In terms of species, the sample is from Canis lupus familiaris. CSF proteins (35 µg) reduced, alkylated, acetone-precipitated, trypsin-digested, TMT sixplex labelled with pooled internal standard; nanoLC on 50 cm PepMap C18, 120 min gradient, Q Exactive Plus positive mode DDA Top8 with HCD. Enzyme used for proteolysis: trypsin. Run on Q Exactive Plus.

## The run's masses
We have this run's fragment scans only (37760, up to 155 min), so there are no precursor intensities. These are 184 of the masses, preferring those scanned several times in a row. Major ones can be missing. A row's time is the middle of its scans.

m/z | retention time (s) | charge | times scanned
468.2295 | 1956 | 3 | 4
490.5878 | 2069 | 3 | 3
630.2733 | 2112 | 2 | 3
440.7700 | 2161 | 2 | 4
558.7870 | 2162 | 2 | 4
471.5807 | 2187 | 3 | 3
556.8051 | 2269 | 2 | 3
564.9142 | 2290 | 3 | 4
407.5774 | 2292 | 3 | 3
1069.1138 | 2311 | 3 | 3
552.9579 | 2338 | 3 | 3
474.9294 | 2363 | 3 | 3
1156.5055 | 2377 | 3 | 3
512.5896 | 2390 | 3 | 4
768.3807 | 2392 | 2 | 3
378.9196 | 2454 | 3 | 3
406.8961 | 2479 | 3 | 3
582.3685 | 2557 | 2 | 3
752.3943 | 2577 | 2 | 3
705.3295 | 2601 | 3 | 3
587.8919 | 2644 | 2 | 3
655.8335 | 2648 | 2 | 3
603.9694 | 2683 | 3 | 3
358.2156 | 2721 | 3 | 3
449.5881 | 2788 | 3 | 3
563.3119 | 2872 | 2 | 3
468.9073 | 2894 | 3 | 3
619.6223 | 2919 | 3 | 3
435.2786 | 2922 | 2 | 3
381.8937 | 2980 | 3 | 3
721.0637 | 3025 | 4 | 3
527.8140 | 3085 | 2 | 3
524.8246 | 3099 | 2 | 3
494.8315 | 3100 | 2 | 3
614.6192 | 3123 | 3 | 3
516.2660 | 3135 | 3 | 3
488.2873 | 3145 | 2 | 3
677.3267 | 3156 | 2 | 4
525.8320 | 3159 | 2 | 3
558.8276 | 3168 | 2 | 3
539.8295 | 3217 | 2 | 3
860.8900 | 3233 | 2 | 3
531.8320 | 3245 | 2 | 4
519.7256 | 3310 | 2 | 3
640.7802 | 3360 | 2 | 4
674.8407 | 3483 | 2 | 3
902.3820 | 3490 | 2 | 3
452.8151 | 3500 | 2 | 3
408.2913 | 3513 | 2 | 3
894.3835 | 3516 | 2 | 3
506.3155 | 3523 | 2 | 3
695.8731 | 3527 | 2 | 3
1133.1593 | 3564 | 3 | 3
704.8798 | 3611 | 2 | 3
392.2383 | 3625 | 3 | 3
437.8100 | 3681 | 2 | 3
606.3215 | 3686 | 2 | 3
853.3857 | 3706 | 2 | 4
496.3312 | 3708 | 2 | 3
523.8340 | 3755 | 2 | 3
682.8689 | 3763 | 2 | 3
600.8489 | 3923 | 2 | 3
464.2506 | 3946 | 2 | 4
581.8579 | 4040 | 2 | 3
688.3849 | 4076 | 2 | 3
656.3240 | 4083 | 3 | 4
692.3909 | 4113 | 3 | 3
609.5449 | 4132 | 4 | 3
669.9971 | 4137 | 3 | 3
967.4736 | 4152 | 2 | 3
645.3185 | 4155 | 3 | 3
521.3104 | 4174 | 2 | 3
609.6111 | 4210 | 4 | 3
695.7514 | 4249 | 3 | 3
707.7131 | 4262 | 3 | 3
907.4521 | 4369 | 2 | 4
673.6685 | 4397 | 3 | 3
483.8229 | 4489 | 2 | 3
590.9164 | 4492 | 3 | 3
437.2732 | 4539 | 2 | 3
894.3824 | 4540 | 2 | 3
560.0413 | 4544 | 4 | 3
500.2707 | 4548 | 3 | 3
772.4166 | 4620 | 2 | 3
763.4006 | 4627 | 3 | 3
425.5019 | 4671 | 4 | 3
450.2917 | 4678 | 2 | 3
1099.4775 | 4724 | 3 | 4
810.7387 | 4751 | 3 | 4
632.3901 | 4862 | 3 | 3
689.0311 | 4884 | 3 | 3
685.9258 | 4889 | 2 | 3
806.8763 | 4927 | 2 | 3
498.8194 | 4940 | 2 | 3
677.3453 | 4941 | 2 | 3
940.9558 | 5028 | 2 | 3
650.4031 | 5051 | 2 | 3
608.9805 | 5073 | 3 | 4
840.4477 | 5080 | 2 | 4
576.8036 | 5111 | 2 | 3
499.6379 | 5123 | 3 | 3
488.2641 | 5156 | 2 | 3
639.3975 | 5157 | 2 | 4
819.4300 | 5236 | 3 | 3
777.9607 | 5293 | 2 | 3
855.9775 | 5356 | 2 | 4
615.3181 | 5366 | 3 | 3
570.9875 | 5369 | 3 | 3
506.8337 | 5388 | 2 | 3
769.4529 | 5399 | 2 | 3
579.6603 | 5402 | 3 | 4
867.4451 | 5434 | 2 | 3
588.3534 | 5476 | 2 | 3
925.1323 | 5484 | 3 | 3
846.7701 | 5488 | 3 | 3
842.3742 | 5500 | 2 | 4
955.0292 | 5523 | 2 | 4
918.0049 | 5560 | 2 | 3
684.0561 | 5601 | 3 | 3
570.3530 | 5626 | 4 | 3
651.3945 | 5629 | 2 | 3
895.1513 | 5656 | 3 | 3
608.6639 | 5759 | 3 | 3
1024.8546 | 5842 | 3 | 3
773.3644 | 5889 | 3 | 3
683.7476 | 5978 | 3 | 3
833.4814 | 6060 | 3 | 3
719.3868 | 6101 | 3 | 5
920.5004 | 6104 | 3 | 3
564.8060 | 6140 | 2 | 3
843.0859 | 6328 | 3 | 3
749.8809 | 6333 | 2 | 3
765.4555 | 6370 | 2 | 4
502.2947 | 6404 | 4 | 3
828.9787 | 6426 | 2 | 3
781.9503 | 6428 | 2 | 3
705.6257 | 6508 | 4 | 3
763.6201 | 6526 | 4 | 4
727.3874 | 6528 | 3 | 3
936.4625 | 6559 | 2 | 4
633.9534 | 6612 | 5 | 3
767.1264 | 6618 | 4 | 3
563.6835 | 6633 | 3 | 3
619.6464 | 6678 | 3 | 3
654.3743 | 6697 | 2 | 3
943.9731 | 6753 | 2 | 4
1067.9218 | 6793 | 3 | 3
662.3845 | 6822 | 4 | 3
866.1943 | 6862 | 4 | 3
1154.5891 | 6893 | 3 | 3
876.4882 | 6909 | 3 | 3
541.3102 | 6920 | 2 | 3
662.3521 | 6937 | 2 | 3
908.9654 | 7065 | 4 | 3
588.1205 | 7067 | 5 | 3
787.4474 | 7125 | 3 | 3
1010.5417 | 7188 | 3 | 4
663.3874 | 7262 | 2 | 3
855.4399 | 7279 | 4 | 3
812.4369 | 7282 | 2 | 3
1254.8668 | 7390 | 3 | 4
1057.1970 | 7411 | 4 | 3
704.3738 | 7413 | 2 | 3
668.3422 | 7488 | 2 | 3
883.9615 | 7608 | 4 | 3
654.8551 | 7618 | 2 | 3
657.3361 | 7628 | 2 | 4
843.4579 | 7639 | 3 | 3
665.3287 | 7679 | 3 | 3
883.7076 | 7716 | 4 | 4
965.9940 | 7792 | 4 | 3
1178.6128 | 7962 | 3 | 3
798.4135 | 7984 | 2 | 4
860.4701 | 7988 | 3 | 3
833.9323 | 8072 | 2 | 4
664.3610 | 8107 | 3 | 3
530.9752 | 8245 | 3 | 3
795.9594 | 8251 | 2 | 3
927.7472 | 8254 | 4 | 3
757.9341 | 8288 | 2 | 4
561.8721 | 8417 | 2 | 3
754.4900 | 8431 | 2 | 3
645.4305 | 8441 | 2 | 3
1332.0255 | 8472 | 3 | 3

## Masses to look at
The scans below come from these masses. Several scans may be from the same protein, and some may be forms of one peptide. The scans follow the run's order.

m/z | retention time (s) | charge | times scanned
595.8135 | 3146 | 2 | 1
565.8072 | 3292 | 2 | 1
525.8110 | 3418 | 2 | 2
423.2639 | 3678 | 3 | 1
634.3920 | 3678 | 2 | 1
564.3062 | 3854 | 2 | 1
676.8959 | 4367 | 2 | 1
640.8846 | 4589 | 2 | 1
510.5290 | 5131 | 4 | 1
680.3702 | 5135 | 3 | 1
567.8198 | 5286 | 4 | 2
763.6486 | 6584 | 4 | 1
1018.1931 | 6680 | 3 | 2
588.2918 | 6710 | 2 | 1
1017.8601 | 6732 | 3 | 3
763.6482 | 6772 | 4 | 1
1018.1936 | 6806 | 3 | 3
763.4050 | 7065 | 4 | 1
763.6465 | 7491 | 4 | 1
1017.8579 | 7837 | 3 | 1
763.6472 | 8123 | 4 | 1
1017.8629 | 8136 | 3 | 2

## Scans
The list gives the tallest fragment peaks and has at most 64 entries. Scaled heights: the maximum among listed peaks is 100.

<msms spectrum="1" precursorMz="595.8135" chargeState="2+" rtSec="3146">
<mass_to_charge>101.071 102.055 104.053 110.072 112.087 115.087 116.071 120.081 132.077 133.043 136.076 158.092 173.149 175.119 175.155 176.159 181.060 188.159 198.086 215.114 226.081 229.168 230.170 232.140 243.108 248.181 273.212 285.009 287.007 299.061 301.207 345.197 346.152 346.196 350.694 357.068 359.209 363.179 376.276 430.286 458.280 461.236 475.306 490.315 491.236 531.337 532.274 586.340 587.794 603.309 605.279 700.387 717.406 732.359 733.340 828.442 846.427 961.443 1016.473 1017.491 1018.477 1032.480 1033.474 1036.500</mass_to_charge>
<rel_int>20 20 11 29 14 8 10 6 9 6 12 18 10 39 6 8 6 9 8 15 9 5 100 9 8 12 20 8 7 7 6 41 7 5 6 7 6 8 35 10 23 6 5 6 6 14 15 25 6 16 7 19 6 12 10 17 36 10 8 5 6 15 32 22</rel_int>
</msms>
Possible peptides:
  [TMT6plex]-DIQNQMGR (99%)
Source protein: Ecotropic viral integration site 2A (EVI2A, A0A8C0T110)
Peak labels: 230.17 cleaved tag | 345.20 b_1 | 175.12 y_1 | 846.43 y_7 | 586.34 b_3 | 458.28 b_2 | 101.07 immonium Q | 700.39 b_4 | 158.09 y_1-NH3 | 828.44 b_5 | 215.11 y_2-NH3 | 112.09 immonium R-NH3 | 104.05 immonium M | 733.34 y_6 | 430.29 a_2 | 232.14 y_2 | 363.18 y_3 | 605.28 y_5 | 346.15 y_3-NH3 | 491.24 y_4

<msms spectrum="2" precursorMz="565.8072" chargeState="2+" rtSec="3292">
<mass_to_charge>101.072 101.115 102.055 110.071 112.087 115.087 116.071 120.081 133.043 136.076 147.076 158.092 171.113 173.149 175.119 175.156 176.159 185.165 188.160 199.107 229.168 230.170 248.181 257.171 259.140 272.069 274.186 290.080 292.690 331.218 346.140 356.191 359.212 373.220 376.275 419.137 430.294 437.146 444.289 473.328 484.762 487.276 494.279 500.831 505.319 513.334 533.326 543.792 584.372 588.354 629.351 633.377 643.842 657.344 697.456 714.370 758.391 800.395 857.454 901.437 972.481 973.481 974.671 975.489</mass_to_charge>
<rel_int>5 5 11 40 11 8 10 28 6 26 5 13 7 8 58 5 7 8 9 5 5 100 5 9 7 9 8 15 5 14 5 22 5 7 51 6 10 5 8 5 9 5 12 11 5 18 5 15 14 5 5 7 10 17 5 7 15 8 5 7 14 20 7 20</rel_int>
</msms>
Possible peptides:
  [TMT6plex]-TYYTPTR (95%)
Source protein: Ly-6/neurotoxin-like protein 1 (LOC119864752, A0A8C0S5P9)
Peak labels: 230.17 cleaved tag | 175.12 y_1 | 136.08 immonium Y | 356.19 y_3-NH3 | 657.34 b_3 | 758.39 b_4 | 331.22 b_1 | 158.09 y_1-NH3 | 494.28 b_2 | 112.09 immonium R-NH3 | 800.40 y_6 | 373.22 y_3 | 259.14 y_2-NH3 | 629.35 a_3

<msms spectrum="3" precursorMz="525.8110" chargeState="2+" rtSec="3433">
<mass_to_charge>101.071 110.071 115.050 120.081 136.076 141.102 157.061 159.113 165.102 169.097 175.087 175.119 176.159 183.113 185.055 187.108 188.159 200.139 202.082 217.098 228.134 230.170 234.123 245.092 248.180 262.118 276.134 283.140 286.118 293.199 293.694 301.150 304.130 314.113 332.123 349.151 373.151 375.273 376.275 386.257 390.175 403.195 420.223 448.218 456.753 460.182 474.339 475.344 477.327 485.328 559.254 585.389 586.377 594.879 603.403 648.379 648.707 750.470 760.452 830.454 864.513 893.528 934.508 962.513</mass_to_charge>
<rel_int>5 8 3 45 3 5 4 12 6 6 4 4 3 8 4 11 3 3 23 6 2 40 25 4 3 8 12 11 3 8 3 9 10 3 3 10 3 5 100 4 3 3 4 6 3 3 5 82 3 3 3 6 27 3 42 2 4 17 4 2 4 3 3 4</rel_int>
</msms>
Possible peptides:
  VSNFQVK[TMT6plex] (98%)
Source protein: Plasma retinol-binding protein (RBP4, A0A8P0T552)
Peak labels: 376.28 y_1 | 475.34 y_2 | 120.08 immonium F | 603.40 y_3 | 230.17 cleaved tag | 586.38 y_3-NH3 | 234.12 internal NF-CO | 202.08 internal SN | 750.47 y_4 | 159.11 a_2 | 276.13 internal FQ | 283.14 b_3-H2O | 187.11 b_2 | 349.15 internal SNF | 301.15 b_3 | 262.12 internal NF | 169.10 b_2-H2O | 448.22 b_4 | 585.39 y_3-H2O | 101.07 immonium Q | 420.22 a_4 | 864.51 y_5 | 390.18 internal NFQ | 200.14 internal QV-CO | 559.25 b_5-NH3 | 228.13 internal QV

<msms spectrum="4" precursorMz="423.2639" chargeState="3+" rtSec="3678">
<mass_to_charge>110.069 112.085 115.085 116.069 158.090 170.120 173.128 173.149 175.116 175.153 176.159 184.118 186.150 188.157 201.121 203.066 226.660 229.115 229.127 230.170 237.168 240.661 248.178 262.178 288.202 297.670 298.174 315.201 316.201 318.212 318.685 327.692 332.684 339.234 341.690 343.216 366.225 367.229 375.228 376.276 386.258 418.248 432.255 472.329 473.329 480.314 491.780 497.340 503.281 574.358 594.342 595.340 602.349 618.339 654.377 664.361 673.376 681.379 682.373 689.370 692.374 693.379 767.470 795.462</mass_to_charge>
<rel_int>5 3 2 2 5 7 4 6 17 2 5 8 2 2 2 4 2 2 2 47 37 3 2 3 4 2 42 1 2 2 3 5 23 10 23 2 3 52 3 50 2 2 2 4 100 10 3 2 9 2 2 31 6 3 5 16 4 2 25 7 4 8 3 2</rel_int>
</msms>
Possible peptides:
  [TMT6plex]-HLDSLPK[TMT6plex] (98%)
Source protein: Uncharacterized protein (LOC480601, A0A8I3NA82)
Peak labels: 473.33 y_2 | 367.23 b_1 | 376.28 y_1 | 230.17 cleaved tag | 298.17 b_3++ | 237.17 y_2++ | 595.34 b_3 | 682.37 b_4 | 341.69 b_4++ | 332.68 b_4-H2O++ | 664.36 b_4-H2O | 339.23 a_1 | 480.31 b_2 | 184.12 b_1++ | 110.07 immonium H | 654.38 a_4 | 203.07 internal DS | 240.66 b_2++ | 795.46 b_5

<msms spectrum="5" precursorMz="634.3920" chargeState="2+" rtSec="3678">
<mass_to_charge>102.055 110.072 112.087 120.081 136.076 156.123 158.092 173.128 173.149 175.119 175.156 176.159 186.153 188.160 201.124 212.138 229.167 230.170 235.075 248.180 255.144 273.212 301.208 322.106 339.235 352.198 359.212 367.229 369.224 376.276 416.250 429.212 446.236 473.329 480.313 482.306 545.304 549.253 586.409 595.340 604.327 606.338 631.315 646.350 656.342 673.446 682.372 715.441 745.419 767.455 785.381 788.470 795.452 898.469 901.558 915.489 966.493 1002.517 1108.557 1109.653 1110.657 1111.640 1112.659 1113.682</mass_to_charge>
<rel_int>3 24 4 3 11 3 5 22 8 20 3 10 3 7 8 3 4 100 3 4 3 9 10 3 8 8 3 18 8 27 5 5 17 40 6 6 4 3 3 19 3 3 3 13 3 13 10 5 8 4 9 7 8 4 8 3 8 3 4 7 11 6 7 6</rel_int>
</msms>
The same neutral mass as scan 4, at another charge and at about the same time. The peaks in common include scan 4's b_1, b_2, b_3, b_4, b_5, y_1 and y_2.
Possible peptides:
  [TMT6plex]-HLDSLPK[TMT6plex] (99%)
Source protein: Uncharacterized protein (LOC480601, A0A8I3NA82)
Peak labels: 230.17 cleaved tag | 473.33 y_2 | 376.28 y_1 | 110.07 immonium H | 595.34 b_3 | 367.23 b_1 | 673.45 y_4 | 682.37 b_4 | 795.45 b_5 | 339.24 a_1 | 901.56 y_6 | 788.47 y_5 | 480.31 b_2 | 586.41 y_3

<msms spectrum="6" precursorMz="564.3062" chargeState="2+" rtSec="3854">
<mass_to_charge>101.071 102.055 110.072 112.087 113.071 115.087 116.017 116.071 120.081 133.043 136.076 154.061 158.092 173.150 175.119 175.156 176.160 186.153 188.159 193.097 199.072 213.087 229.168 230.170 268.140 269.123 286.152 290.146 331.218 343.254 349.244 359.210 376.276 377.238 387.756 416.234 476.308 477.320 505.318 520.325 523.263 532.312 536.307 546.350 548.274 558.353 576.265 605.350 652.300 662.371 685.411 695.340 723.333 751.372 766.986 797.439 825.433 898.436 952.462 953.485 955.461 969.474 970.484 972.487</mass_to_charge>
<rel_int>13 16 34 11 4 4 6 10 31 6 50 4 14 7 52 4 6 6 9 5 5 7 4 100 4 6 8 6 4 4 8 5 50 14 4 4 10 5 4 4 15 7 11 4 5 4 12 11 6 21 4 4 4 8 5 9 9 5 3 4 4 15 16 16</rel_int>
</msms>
Possible peptides:
  [TMT6plex]-FVEGYQR (99%)
Source protein: Uncharacterized protein (LOC480601, A0A8I3NA82)
Peak labels: 230.17 cleaved tag | 175.12 y_1 | 136.08 immonium Y | 120.08 immonium F | 662.37 b_4 | 102.06 immonium E | 523.26 y_4 | 377.24 b_1 | 158.09 y_1-NH3 | 101.07 immonium Q | 112.09 immonium R-NH3 | 605.35 b_3 | 476.31 b_2 | 797.44 a_5 | 825.43 b_5 | 349.24 a_1 | 286.15 y_2-NH3 | 751.37 y_6 | 652.30 y_5 | 953.49 b_6

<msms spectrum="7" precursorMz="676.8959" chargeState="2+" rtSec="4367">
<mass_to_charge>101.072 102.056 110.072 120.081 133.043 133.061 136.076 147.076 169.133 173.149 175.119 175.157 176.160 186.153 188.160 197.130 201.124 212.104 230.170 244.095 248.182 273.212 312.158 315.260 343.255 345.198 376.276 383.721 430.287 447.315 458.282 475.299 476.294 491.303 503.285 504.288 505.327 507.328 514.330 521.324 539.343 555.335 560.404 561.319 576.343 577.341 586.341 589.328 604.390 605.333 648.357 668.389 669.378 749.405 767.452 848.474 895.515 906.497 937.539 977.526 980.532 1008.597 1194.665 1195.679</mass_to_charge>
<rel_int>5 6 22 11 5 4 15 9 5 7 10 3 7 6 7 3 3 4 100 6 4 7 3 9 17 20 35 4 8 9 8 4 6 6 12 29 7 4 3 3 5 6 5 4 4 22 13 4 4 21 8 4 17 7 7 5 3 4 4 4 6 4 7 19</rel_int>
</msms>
Possible peptides:
  [TMT6plex]-DLQYVEK[TMT6plex] (99%)
Source protein: Olfactomedin 1 (OLFM1, A0A8C0PWH4)
Peak labels: 230.17 cleaved tag | 376.28 y_1 | 345.20 b_1 | 136.08 immonium Y | 586.34 b_3 | 458.28 b_2 | 430.29 a_2 | 749.41 b_4 | 767.45 y_4 | 102.06 immonium E | 101.07 immonium Q | 848.47 b_5 | 668.39 prec-NH3++ | 1008.60 y_6 | 604.39 y_3 | 977.53 b_6 | 895.52 y_5

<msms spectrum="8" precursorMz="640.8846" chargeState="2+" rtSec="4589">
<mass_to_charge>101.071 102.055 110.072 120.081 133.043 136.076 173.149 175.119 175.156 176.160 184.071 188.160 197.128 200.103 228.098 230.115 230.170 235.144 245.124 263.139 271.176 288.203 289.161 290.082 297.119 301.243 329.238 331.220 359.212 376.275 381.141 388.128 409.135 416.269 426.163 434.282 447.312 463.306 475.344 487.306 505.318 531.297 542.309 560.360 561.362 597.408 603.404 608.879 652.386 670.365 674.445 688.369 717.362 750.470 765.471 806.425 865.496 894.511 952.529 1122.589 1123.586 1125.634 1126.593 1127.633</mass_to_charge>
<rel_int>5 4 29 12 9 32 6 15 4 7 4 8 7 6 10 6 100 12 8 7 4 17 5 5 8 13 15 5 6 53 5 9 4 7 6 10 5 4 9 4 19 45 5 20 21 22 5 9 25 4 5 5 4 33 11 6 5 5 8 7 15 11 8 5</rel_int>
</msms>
Relative to scan 3, the neutral mass is about 230.15 Da heavier. Shared peaks include that scan's y_1, y_2, y_3 and y_4. Moved by the same mass: scan 3's b_3 to 531.30.
Possible peptides:
  [TMT6plex]-VSN[Deamidated]FQVK[TMT6plex] (99%)
Source protein: Plasma retinol-binding protein (RBP4, A0A8P0T552)
Peak labels: 230.17 cleaved tag | 376.28 y_1 | 531.30 b_3 | 750.47 y_4 | 329.24 b_1 | 301.24 a_1 | 120.08 immonium F | 475.34 y_2 | 952.53 y_6 | 416.27 b_2 | 806.43 b_5 | 865.50 y_5 | 603.40 y_3 | 101.07 immonium Q

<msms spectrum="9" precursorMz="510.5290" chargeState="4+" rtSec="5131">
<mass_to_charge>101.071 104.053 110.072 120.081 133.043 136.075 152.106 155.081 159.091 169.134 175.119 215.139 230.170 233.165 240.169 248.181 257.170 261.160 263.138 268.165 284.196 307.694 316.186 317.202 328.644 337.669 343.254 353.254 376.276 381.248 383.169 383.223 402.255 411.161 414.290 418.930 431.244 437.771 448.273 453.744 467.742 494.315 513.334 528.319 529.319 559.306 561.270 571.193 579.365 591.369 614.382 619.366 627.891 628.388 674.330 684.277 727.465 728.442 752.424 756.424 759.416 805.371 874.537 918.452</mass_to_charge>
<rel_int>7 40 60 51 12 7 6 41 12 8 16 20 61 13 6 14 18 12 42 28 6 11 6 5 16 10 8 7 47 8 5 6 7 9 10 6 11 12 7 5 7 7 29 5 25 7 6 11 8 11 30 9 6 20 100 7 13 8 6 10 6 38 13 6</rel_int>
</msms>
Possible peptides:
  TGDHC[Carbamidomethyl]LTPGIIFLTHK[TMT6plex] (99%)
Source protein: Uncharacterized protein (LOC480601, A0A8I3NA82)
Peak labels: 230.17 cleaved tag | 110.07 immonium H | 120.08 immonium F | 376.28 y_1 | 614.38 y_3 | 513.33 y_2 | 268.17 internal PGI | 257.17 y_2++ | 727.47 y_4 | 874.54 y_5 | 133.04 immonium C(cam) | 437.77 y_5++ | 571.19 b_5 | 307.69 y_3++ | 411.16 b_4 | 579.37 y_8++ | 381.25 internal PGII | 684.28 b_6 | 494.32 y_6++ | 627.89 y_9++ | 418.93 y_9+++ | 284.20 internal GII | 383.17 a_4 | 528.32 internal PGIIF

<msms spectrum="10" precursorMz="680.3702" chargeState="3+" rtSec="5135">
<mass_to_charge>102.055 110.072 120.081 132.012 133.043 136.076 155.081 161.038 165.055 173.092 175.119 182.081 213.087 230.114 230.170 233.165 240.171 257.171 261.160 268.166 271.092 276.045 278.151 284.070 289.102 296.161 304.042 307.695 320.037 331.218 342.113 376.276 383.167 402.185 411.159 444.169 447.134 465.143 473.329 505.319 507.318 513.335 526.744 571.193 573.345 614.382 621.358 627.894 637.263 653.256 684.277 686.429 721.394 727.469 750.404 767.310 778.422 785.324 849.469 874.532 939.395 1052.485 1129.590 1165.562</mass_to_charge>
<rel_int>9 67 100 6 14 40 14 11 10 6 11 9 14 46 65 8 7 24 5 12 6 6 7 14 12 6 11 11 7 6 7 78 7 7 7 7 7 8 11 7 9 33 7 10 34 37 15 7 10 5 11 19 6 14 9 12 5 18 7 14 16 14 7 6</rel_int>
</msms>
The same neutral mass as scan 9, in a different charge state and at about the same time. Recurring here: scan 9's y_1, y_2, y_2++, y_3, y_3++, y_4, y_5 and y_9++.
Possible peptides:
  TGDHC[Carbamidomethyl]LTPGIIFLTHK[TMT6plex] (99%)
Source protein: Uncharacterized protein (LOC480601, A0A8I3NA82)
Peak labels: 120.08 immonium F | 376.28 y_1 | 110.07 immonium H | 230.17 cleaved tag | 614.38 y_3 | 513.34 y_2 | 257.17 y_2++ | 785.32 b_7 | 939.40 b_9 | 155.08 internal PG | 727.47 y_4 | 874.53 y_5 | 1052.49 b_10 | 133.04 immonium C(cam) | 767.31 b_7-H2O | 268.17 internal PGI | 307.70 y_3++ | 684.28 b_6 | 571.19 b_5 | 233.17 internal IF-CO | 383.17 a_4 | 411.16 b_4 | 627.89 y_9++ | 526.74 b_10++ | 1165.56 b_11 | 261.16 internal IF

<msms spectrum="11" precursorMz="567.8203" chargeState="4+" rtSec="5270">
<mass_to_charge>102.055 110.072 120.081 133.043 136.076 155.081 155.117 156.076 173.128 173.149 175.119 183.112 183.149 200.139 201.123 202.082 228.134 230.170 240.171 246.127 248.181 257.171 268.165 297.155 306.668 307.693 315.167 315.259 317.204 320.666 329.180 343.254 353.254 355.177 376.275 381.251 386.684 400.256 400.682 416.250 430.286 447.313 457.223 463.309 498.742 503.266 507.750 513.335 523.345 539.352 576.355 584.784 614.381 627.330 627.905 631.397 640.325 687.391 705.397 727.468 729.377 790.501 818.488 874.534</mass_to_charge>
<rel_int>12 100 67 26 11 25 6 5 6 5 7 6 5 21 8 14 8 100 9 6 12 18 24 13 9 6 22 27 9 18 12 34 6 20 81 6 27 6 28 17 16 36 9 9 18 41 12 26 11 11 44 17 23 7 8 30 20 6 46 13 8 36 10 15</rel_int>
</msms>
Compared with scan 10, the neutral mass is about 229.16 Da heavier. The peaks in common include that scan's y_1, y_2, y_2++, y_3, y_3++, y_4 and y_5. Shifted by that mass: scan 10's b_4 to 640.33.
Possible peptides:
  [TMT6plex]-TGDHC[Carbamidomethyl]LTPGIIFLTHK[TMT6plex] (99%)
Source protein: Uncharacterized protein (LOC480601, A0A8I3NA82)
Peak labels: 110.07 immonium H | 230.17 cleaved tag | 376.28 y_1 | 120.08 immonium F | 503.27 b_3 | 400.68 b_5++ | 513.34 y_2 | 133.04 immonium C(cam) | 268.17 internal PGI | 614.38 y_3 | 640.33 b_4 | 320.67 b_4++ | 498.74 b_7-H2O++ | 257.17 y_2++ | 584.78 b_9++ | 874.53 y_5 | 727.47 y_4 | 507.75 b_7++ | 457.22 b_6++ | 381.25 internal PGII | 307.69 y_3++

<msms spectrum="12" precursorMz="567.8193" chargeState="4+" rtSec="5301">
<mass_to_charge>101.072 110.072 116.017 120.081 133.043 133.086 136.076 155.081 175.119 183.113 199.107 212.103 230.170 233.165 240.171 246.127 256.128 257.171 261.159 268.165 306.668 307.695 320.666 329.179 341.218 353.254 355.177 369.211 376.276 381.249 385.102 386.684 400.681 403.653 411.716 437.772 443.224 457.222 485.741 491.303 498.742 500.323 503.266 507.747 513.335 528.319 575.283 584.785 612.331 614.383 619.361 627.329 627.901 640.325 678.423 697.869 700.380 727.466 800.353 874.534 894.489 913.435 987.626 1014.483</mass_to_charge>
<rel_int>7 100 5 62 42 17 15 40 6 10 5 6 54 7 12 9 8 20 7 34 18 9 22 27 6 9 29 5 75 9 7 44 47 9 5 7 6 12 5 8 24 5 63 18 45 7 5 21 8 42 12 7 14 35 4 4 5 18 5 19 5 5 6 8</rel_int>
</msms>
The same precursor as scan 11. The peaks in common include scan 11's b_9++, y_1, y_2, y_2++, y_3, y_3++, y_4 and y_5.
Possible peptides:
  [TMT6plex]-TGDHC[Carbamidomethyl]LTPGIIFLTHK[TMT6plex] (99%)
Source protein: Uncharacterized protein (LOC480601, A0A8I3NA82)
Peak labels: 110.07 immonium H | 376.28 y_1 | 503.27 b_3 | 120.08 immonium F | 230.17 cleaved tag | 400.68 b_5++ | 513.34 y_2 | 614.38 y_3 | 133.04 immonium C(cam) | 155.08 internal PG | 640.33 b_4 | 268.17 internal PGI | 498.74 b_7-H2O++ | 320.67 b_4++ | 584.79 b_9++ | 257.17 y_2++ | 874.53 y_5 | 727.47 y_4 | 507.75 b_7++ | 457.22 b_6++ | 307.70 y_3++ | 381.25 internal PGII | 1014.48 b_7 | 612.33 a_4 | 256.13 internal TPG | 528.32 internal PGIIF | 233.17 internal IF-CO | 261.16 internal IF | 437.77 y_5++ | 987.63 y_6 | 199.11 internal TP | 913.44 b_6 | 800.35 b_5 | 369.21 internal LTPG | 697.87 b_11++ | 678.42 y_10++

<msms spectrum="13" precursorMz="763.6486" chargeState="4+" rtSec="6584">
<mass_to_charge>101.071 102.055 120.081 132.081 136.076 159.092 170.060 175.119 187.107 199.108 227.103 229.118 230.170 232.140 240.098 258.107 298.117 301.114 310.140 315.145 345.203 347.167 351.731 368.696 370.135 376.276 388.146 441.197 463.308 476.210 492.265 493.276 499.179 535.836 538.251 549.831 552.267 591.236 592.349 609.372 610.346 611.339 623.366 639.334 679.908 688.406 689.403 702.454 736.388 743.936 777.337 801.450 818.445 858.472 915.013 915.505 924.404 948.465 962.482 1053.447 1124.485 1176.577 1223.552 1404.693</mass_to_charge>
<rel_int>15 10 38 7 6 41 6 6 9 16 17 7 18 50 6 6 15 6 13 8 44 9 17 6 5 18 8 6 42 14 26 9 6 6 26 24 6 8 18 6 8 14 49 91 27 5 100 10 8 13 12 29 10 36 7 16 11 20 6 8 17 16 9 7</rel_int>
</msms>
Possible peptides:
  [TMT6plex]-K[TMT6plex]DPEGLFLQDNIVAEFSVDEN[Deamidated]GR (99%)
Source protein: Plasma retinol-binding protein (RBP4, A0A8P0T552)
Peak labels: 232.14 y_2 | 623.37 b_7++ | 120.08 immonium F | 858.47 b_11++ | 801.45 b_10++ | 679.91 b_8++ | 549.83 b_6++ | 230.17 cleaved tag | 351.73 b_2++ | 1124.49 y_10 | 101.07 immonium Q | 476.21 y_4 | 743.94 b_9++ | 777.34 y_7 | 924.40 y_8 | 702.45 b_2 | 102.06 immonium E | 1223.55 y_11 | 347.17 y_3 | 591.24 y_5 | 1053.45 y_9 | 915.01 b_12++ | 175.12 y_1

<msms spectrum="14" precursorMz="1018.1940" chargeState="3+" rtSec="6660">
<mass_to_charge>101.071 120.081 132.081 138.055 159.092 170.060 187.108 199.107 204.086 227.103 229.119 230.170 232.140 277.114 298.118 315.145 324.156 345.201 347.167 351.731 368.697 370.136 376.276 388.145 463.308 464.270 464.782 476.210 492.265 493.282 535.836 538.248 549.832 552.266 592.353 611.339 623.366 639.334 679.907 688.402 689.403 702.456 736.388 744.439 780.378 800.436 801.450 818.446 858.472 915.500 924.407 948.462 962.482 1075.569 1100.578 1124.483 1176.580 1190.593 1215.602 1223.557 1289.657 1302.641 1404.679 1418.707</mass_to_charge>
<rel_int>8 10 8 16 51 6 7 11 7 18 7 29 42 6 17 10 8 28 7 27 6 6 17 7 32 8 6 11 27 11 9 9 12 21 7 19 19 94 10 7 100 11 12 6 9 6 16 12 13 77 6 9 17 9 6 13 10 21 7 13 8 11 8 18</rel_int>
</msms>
Possible peptides:
  [TMT6plex]-K[TMT6plex]DPEGLFLQDNIVAEFSVDEN[Deamidated]GR isolated at M+1 (90%)
Source protein: Plasma retinol-binding protein (RBP4, A0A8P0T552)
Peak labels: 232.14 y_2 | 230.17 cleaved tag | 351.73 b_2++ | 623.37 b_7++ | 801.45 b_10++ | 1124.48 y_10 | 858.47 b_11++ | 1223.56 y_11 | 549.83 b_6++ | 702.46 b_2 | 476.21 y_4 | 679.91 b_8++ | 120.08 immonium F | 101.07 immonium Q | 347.17 y_3 | 464.78 b_4++ | 924.41 y_8

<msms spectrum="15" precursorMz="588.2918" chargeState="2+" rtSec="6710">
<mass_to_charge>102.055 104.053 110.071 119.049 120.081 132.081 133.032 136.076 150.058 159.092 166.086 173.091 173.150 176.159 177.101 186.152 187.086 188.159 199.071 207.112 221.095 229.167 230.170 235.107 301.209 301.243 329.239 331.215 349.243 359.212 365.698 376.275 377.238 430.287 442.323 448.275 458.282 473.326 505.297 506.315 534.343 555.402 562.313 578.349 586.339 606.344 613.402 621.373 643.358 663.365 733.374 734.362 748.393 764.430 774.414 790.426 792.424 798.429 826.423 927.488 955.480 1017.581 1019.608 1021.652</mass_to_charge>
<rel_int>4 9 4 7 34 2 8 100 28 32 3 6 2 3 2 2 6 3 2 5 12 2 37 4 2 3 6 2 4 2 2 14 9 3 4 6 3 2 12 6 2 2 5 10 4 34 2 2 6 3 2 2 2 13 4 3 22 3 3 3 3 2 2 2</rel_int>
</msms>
Possible peptides:
  [TMT6plex]-FAGTWYAM (99%)
Source protein: Plasma retinol-binding protein (RBP4, A0A8P0T552)
Peak labels: 136.08 immonium Y | 230.17 cleaved tag | 120.08 immonium F | 606.34 b_4 | 159.09 immonium W | 150.06 y_1 | 792.42 b_5 | 764.43 a_5 | 221.10 y_2 | 505.30 b_3 | 578.35 a_4 | 377.24 b_1 | 104.05 immonium M | 448.28 b_2 | 207.11 internal YA-CO | 774.41 b_5-H2O | 349.24 a_1 | 235.11 internal YA | 955.48 b_6 | 927.49 a_6

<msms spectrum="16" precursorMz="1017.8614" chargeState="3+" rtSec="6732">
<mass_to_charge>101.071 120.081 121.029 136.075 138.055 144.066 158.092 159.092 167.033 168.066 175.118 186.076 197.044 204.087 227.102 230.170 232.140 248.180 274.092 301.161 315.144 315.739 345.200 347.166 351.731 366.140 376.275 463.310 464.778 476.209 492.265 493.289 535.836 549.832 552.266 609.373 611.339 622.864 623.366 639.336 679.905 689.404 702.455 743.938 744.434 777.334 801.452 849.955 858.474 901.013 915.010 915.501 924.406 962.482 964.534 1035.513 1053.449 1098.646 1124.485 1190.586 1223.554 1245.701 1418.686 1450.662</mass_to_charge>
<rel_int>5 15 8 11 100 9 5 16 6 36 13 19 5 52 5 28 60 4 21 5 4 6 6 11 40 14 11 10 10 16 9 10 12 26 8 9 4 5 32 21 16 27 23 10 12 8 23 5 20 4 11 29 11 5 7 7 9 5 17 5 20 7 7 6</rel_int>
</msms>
The same neutral mass as scan 13, in a different charge state, but 2 min later. Recurring here: that scan's y_2, y_3, y_4, y_7, y_8, y_9, y_10 and y_11.
Possible peptides:
  [TMT6plex]-K[TMT6plex]DPEGLFLQDNIVAEFSVDEN[Deamidated]GR (99%)
Source protein: Plasma retinol-binding protein (RBP4, A0A8P0T552)
Peak labels: 232.14 y_2 | 351.73 b_2++ | 623.37 b_7++ | 230.17 cleaved tag | 549.83 b_6++ | 702.46 b_2 | 801.45 b_10++ | 858.47 b_11++ | 1223.55 y_11 | 1124.49 y_10 | 476.21 y_4 | 679.91 b_8++ | 120.08 immonium F | 175.12 y_1 | 744.43 b_9++ M+1 | 347.17 y_3 | 915.01 b_12++ | 924.41 y_8 | 493.29 b_5++ | 743.94 b_9++ | 464.78 b_4++ | 1053.45 y_9 | 777.33 y_7 | 101.07 immonium Q | 849.96 b_11-NH3++ | 227.10 internal PE | 1098.65 b_6 | 158.09 y_1-NH3

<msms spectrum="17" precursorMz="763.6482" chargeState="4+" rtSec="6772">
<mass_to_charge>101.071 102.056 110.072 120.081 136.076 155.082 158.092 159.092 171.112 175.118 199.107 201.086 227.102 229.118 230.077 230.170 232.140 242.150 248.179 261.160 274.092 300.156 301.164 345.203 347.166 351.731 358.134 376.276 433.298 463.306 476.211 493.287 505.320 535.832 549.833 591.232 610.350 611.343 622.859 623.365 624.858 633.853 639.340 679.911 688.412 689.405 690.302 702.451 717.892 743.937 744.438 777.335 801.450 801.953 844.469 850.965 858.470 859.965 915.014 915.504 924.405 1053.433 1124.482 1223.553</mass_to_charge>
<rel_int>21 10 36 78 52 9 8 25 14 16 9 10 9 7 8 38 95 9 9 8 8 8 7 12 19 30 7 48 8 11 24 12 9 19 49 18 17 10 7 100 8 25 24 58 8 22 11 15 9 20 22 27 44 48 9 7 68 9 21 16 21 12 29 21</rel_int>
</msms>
Same neutral mass as scan 16, in a different charge state. Recurring here: scan 16's y_2, y_3, y_4, y_7, y_8, y_9, y_10 and y_11.
Possible peptides:
  [TMT6plex]-K[TMT6plex]DPEGLFLQDNIVAEFSVDEN[Deamidated]GR (99%)
Source protein: Plasma retinol-binding protein (RBP4, A0A8P0T552)
Peak labels: 623.37 b_7++ | 232.14 y_2 | 120.08 immonium F | 858.47 b_11++ | 679.91 b_8++ | 549.83 b_6++ | 801.95 b_10++ M+1 | 801.45 b_10++ | 230.17 cleaved tag | 351.73 b_2++ | 1124.48 y_10 | 777.34 y_7 | 476.21 y_4 | 744.44 b_9++ M+1 | 101.07 immonium Q | 924.41 y_8 | 1223.55 y_11 | 915.01 b_12++ | 743.94 b_9++ | 347.17 y_3 | 591.23 y_5 | 175.12 y_1 | 702.45 b_2 | 171.11 internal GL | 1053.43 y_9 | 493.29 b_5++ | 690.30 y_6 | 201.09 internal AE | 102.06 immonium E | 242.15 internal LQ | 199.11 internal PE-CO | 227.10 internal PE | 230.08 internal DN | 158.09 y_1-NH3 | 300.16 internal EGL | 261.16 internal LF | 358.13 internal QDN

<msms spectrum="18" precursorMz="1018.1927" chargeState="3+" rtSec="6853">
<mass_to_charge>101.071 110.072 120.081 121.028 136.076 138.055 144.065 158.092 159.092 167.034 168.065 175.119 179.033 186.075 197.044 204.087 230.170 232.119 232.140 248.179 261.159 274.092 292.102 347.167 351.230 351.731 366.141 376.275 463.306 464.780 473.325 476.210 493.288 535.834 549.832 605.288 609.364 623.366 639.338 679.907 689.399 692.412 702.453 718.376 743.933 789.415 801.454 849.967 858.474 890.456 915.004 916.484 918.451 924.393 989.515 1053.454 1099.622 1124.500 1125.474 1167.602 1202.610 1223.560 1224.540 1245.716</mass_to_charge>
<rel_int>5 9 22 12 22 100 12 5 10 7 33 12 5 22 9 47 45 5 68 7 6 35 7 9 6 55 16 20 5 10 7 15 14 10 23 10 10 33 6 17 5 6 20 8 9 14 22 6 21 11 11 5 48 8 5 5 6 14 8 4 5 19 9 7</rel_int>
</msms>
Possible peptides:
  [TMT6plex]-K[TMT6plex]DPEGLFLQDNIVAEFSVDEN[Deamidated]GR isolated at M+1 (90%)
Source protein: Plasma retinol-binding protein (RBP4, A0A8P0T552)
Peak labels: 232.14 y_2 | 351.73 b_2++ | 230.17 cleaved tag | 623.37 b_7++ | 549.83 b_6++ | 120.08 immonium F | 801.45 b_10++ | 858.47 b_11++ | 702.45 b_2 | 1223.56 y_11 | 679.91 b_8++ | 476.21 y_4 | 1124.50 y_10 | 493.29 b_5++ | 175.12 y_1 | 915.00 b_12++ | 464.78 b_4++ | 347.17 y_3 | 743.93 b_9++ | 924.39 y_8 | 1245.72 b_7 | 849.97 b_11-NH3++ | 261.16 internal LF | 1053.45 y_9 | 158.09 y_1-NH3 | 101.07 immonium Q

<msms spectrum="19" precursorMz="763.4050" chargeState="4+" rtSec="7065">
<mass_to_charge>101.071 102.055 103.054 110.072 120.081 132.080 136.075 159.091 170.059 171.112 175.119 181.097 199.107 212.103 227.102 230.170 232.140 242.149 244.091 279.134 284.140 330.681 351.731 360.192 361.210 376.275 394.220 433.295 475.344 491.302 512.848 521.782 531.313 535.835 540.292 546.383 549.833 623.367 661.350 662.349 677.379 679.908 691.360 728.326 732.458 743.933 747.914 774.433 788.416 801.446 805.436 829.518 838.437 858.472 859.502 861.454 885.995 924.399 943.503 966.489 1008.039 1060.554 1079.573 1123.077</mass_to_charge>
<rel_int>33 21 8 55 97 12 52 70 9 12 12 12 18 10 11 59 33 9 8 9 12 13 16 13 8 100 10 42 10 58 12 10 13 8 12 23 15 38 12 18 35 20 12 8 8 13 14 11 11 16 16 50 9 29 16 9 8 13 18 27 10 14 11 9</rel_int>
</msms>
Compared with scan 16, the neutral mass is about 0.97 Da lighter. The peaks in common include scan 16's b_6++, b_7++, b_8++, b_9++, b_10++, b_11++, y_1 and y_2.
Possible peptides:
  [TMT6plex]-K[TMT6plex]DPEGLFLQDNIVAEFSVDENGR (65%)
Source protein: Plasma retinol-binding protein (RBP4, A0A8P0T552), if the peptide is right
Peak labels: 120.08 immonium F | 230.17 cleaved tag | 623.37 b_7++ | 101.07 immonium Q | 232.14 y_2 | 858.47 b_11++ | 102.06 immonium E | 679.91 b_8++ | 351.73 b_2++ | 801.45 b_10++ | 549.83 b_6++ | 743.93 b_9++ | 175.12 y_1

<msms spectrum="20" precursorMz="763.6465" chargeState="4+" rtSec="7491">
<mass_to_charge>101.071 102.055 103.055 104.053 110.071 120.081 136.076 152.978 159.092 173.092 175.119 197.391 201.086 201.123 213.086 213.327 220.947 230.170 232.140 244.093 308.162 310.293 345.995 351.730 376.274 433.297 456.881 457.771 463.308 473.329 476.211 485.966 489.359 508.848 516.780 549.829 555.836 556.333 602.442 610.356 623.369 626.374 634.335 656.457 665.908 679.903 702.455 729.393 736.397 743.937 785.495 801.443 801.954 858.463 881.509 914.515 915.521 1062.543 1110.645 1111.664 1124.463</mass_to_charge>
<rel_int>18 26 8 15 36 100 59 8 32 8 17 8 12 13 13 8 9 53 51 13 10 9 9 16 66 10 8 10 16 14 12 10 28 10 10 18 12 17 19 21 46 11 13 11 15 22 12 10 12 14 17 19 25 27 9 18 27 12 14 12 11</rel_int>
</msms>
The same neutral mass as scan 16, at another charge, but 13 min later. Shared peaks include scan 16's b_7++, b_8++, b_9++, b_10++, b_11++, y_1, y_2 and y_4.
Possible peptides:
  [TMT6plex]-K[TMT6plex]DPEGLFLQDNIVAEFSVDEN[Deamidated]GR (65%)
Source protein: Plasma retinol-binding protein (RBP4, A0A8P0T552), if the peptide is right
Peak labels: 120.08 immonium F | 230.17 cleaved tag | 232.14 y_2 | 623.37 b_7++ | 858.46 b_11++ | 102.06 immonium E | 679.90 b_8++ | 801.44 b_10++ | 549.83 b_6++ | 101.07 immonium Q | 175.12 y_1 | 351.73 b_2++ | 743.94 b_9++ | 702.46 b_2 | 476.21 y_4

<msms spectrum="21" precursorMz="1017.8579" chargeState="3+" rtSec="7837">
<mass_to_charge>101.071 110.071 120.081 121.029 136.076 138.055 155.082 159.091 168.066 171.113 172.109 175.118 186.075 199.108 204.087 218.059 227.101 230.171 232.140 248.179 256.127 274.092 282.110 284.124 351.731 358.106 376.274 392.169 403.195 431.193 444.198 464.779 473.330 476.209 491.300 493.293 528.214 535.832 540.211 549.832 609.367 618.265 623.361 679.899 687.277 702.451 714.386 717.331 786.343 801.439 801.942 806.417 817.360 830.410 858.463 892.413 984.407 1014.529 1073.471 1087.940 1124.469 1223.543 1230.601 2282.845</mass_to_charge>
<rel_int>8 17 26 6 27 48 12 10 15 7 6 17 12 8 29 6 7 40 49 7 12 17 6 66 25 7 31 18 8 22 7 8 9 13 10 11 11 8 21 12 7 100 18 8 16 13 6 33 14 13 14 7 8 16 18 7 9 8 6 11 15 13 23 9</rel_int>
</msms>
The same precursor as scan 16, but 18 min later. The peaks in common include scan 16's b_8++, b_10++, b_11++, y_1, y_2, y_4, y_10 and y_11.
Possible peptides:
  [TMT6plex]-K[TMT6plex]DPEGLFLQDNIVAEFSVDEN[Deamidated]GR (99%)
Source protein: Plasma retinol-binding protein (RBP4, A0A8P0T552)
Peak labels: 284.12 internal PEG | 232.14 y_2 | 230.17 cleaved tag | 717.33 y_13-NH3++ | 120.08 immonium F | 351.73 b_2++ | 858.46 b_11++ | 623.36 b_7++ | 175.12 y_1 | 1124.47 y_10 | 801.94 b_10++ M+1 | 801.44 b_10++ | 702.45 b_2 | 476.21 y_4 | 1223.54 y_11 | 549.83 b_6++ | 493.29 b_5++ | 464.78 b_4++ | 679.90 b_8++ | 101.07 immonium Q

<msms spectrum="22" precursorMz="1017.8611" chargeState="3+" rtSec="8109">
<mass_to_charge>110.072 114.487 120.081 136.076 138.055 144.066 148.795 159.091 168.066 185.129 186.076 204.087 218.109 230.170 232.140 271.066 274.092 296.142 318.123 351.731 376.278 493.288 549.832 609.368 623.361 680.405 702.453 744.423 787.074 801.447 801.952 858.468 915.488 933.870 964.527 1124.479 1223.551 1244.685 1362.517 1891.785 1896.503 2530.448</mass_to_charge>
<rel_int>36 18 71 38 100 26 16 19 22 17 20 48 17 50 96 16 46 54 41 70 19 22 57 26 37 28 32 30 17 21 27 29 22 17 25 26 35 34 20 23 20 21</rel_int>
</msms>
Same precursor as scan 16, but 23 min later. Recurring here: scan 16's b_5++, b_6++, b_7++, b_10++, b_11++, y_2, y_10 and y_11.
Possible peptides:
  [TMT6plex]-K[TMT6plex]DPEGLFLQDNIVAEFSVDEN[Deamidated]GR (80%)
Source protein: Plasma retinol-binding protein (RBP4, A0A8P0T552), if the peptide is right
Peak labels: 232.14 y_2 | 120.08 immonium F | 351.73 b_2++ | 549.83 b_6++ | 230.17 cleaved tag | 623.36 b_7++ | 1223.55 y_11 | 702.45 b_2 | 858.47 b_11++ | 801.95 b_10++ M+1 | 1124.48 y_10 | 493.29 b_5++ | 801.45 b_10++

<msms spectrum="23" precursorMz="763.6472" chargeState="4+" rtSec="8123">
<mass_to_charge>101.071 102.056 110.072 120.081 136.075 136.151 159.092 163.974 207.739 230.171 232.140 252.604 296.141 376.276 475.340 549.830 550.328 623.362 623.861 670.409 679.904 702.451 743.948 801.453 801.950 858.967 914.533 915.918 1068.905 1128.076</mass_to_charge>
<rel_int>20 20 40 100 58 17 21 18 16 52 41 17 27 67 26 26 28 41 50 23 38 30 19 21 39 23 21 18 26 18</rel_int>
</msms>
Same neutral mass as scan 16, at another charge, but 23 min later. The peaks in common include scan 16's b_2, b_6++, b_7++, b_8++, b_10++ and y_2.
Possible peptides:
  [TMT6plex]-K[TMT6plex]DPEGLFLQDNIVAEFSVDEN[Deamidated]GR (60%)
  [TMT6plex]-K[TMT6plex]DPEGLFLQDN[Deamidated]IVAEFSVDENGR (10%)
Source protein: Plasma retinol-binding protein (RBP4, A0A8P0T552), if the peptide is right
Peak labels (first sequence): 120.08 immonium F | 230.17 cleaved tag | 623.86 b_7++ M+1 | 232.14 y_2 | 623.36 b_7++ | 801.95 b_10++ M+1 | 679.90 b_8++ | 702.45 b_2 | 550.33 b_6++ M+1 | 549.83 b_6++ | 801.45 b_10++ | 101.07 immonium Q | 102.06 immonium E

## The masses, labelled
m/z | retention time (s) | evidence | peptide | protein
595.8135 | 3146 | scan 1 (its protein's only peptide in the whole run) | [TMT6plex]-DIQNQMGR | EVI2A (rests on one peptide)
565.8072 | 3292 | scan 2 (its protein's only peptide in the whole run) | [TMT6plex]-TYYTPTR | Ly-6/neurotoxin-like protein 1 (A0A8C0S5P9) (rests on one peptide)
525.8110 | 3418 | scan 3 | VSNFQVK[TMT6plex] | RBP4
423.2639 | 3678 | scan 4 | [TMT6plex]-HLDSLPK[TMT6plex] | Uncharacterized protein (A0A8I3NA82)
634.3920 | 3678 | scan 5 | [TMT6plex]-HLDSLPK[TMT6plex] | Uncharacterized protein (A0A8I3NA82)
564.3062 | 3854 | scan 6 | [TMT6plex]-FVEGYQR | Uncharacterized protein (A0A8I3NA82)
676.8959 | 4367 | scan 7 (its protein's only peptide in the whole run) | [TMT6plex]-DLQYVEK[TMT6plex] | OLFM1 (rests on one peptide)
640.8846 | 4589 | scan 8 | [TMT6plex]-VSN[Deamidated]FQVK[TMT6plex] | RBP4
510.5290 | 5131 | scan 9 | TGDHC[Carbamidomethyl]LTPGIIFLTHK[TMT6plex] | Uncharacterized protein (A0A8I3NA82)
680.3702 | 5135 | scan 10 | TGDHC[Carbamidomethyl]LTPGIIFLTHK[TMT6plex] | Uncharacterized protein (A0A8I3NA82)
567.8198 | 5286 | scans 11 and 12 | [TMT6plex]-TGDHC[Carbamidomethyl]LTPGIIFLTHK[TMT6plex] | Uncharacterized protein (A0A8I3NA82)
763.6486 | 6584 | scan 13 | [TMT6plex]-K[TMT6plex]DPEGLFLQDNIVAEFSVDEN[Deamidated]GR | RBP4
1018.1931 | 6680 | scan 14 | [TMT6plex]-K[TMT6plex]DPEGLFLQDNIVAEFSVDEN[Deamidated]GR isolated at M+1 | RBP4
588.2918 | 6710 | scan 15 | [TMT6plex]-FAGTWYAM | RBP4
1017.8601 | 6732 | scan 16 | [TMT6plex]-K[TMT6plex]DPEGLFLQDNIVAEFSVDEN[Deamidated]GR | RBP4
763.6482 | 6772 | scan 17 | [TMT6plex]-K[TMT6plex]DPEGLFLQDNIVAEFSVDEN[Deamidated]GR | RBP4
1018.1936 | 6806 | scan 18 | [TMT6plex]-K[TMT6plex]DPEGLFLQDNIVAEFSVDEN[Deamidated]GR isolated at M+1 | RBP4
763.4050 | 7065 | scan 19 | [TMT6plex]-K[TMT6plex]DPEGLFLQDNIVAEFSVDENGR (uncertain) | RBP4, if the peptide is right
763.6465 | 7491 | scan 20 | [TMT6plex]-K[TMT6plex]DPEGLFLQDNIVAEFSVDEN[Deamidated]GR (uncertain) | RBP4, if the peptide is right
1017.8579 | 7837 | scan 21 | [TMT6plex]-K[TMT6plex]DPEGLFLQDNIVAEFSVDEN[Deamidated]GR | RBP4
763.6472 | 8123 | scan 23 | [TMT6plex]-K[TMT6plex]DPEGLFLQDNIVAEFSVDEN[Deamidated]GR (uncertain) | RBP4, if the peptide is right
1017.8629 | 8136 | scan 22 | [TMT6plex]-K[TMT6plex]DPEGLFLQDNIVAEFSVDEN[Deamidated]GR (uncertain) | RBP4, if the peptide is right

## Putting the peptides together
- Scans 3, 8, 13, 14, 15, 16, 17, 18 and 21: 3 peptides of Plasma retinol-binding protein (RBP4, A0A8P0T552). These scans cover residues 141-147, 155-162 and 165-187 of its 318 residues. Scans 19, 20, 22 and 23 may belong here too.
- Scans 4, 5, 6, 9, 10, 11 and 12: 3 peptides of Uncharacterized protein (LOC480601, A0A8I3NA82). These scans cover residues 47-69 and 88-94 of its 94 residues.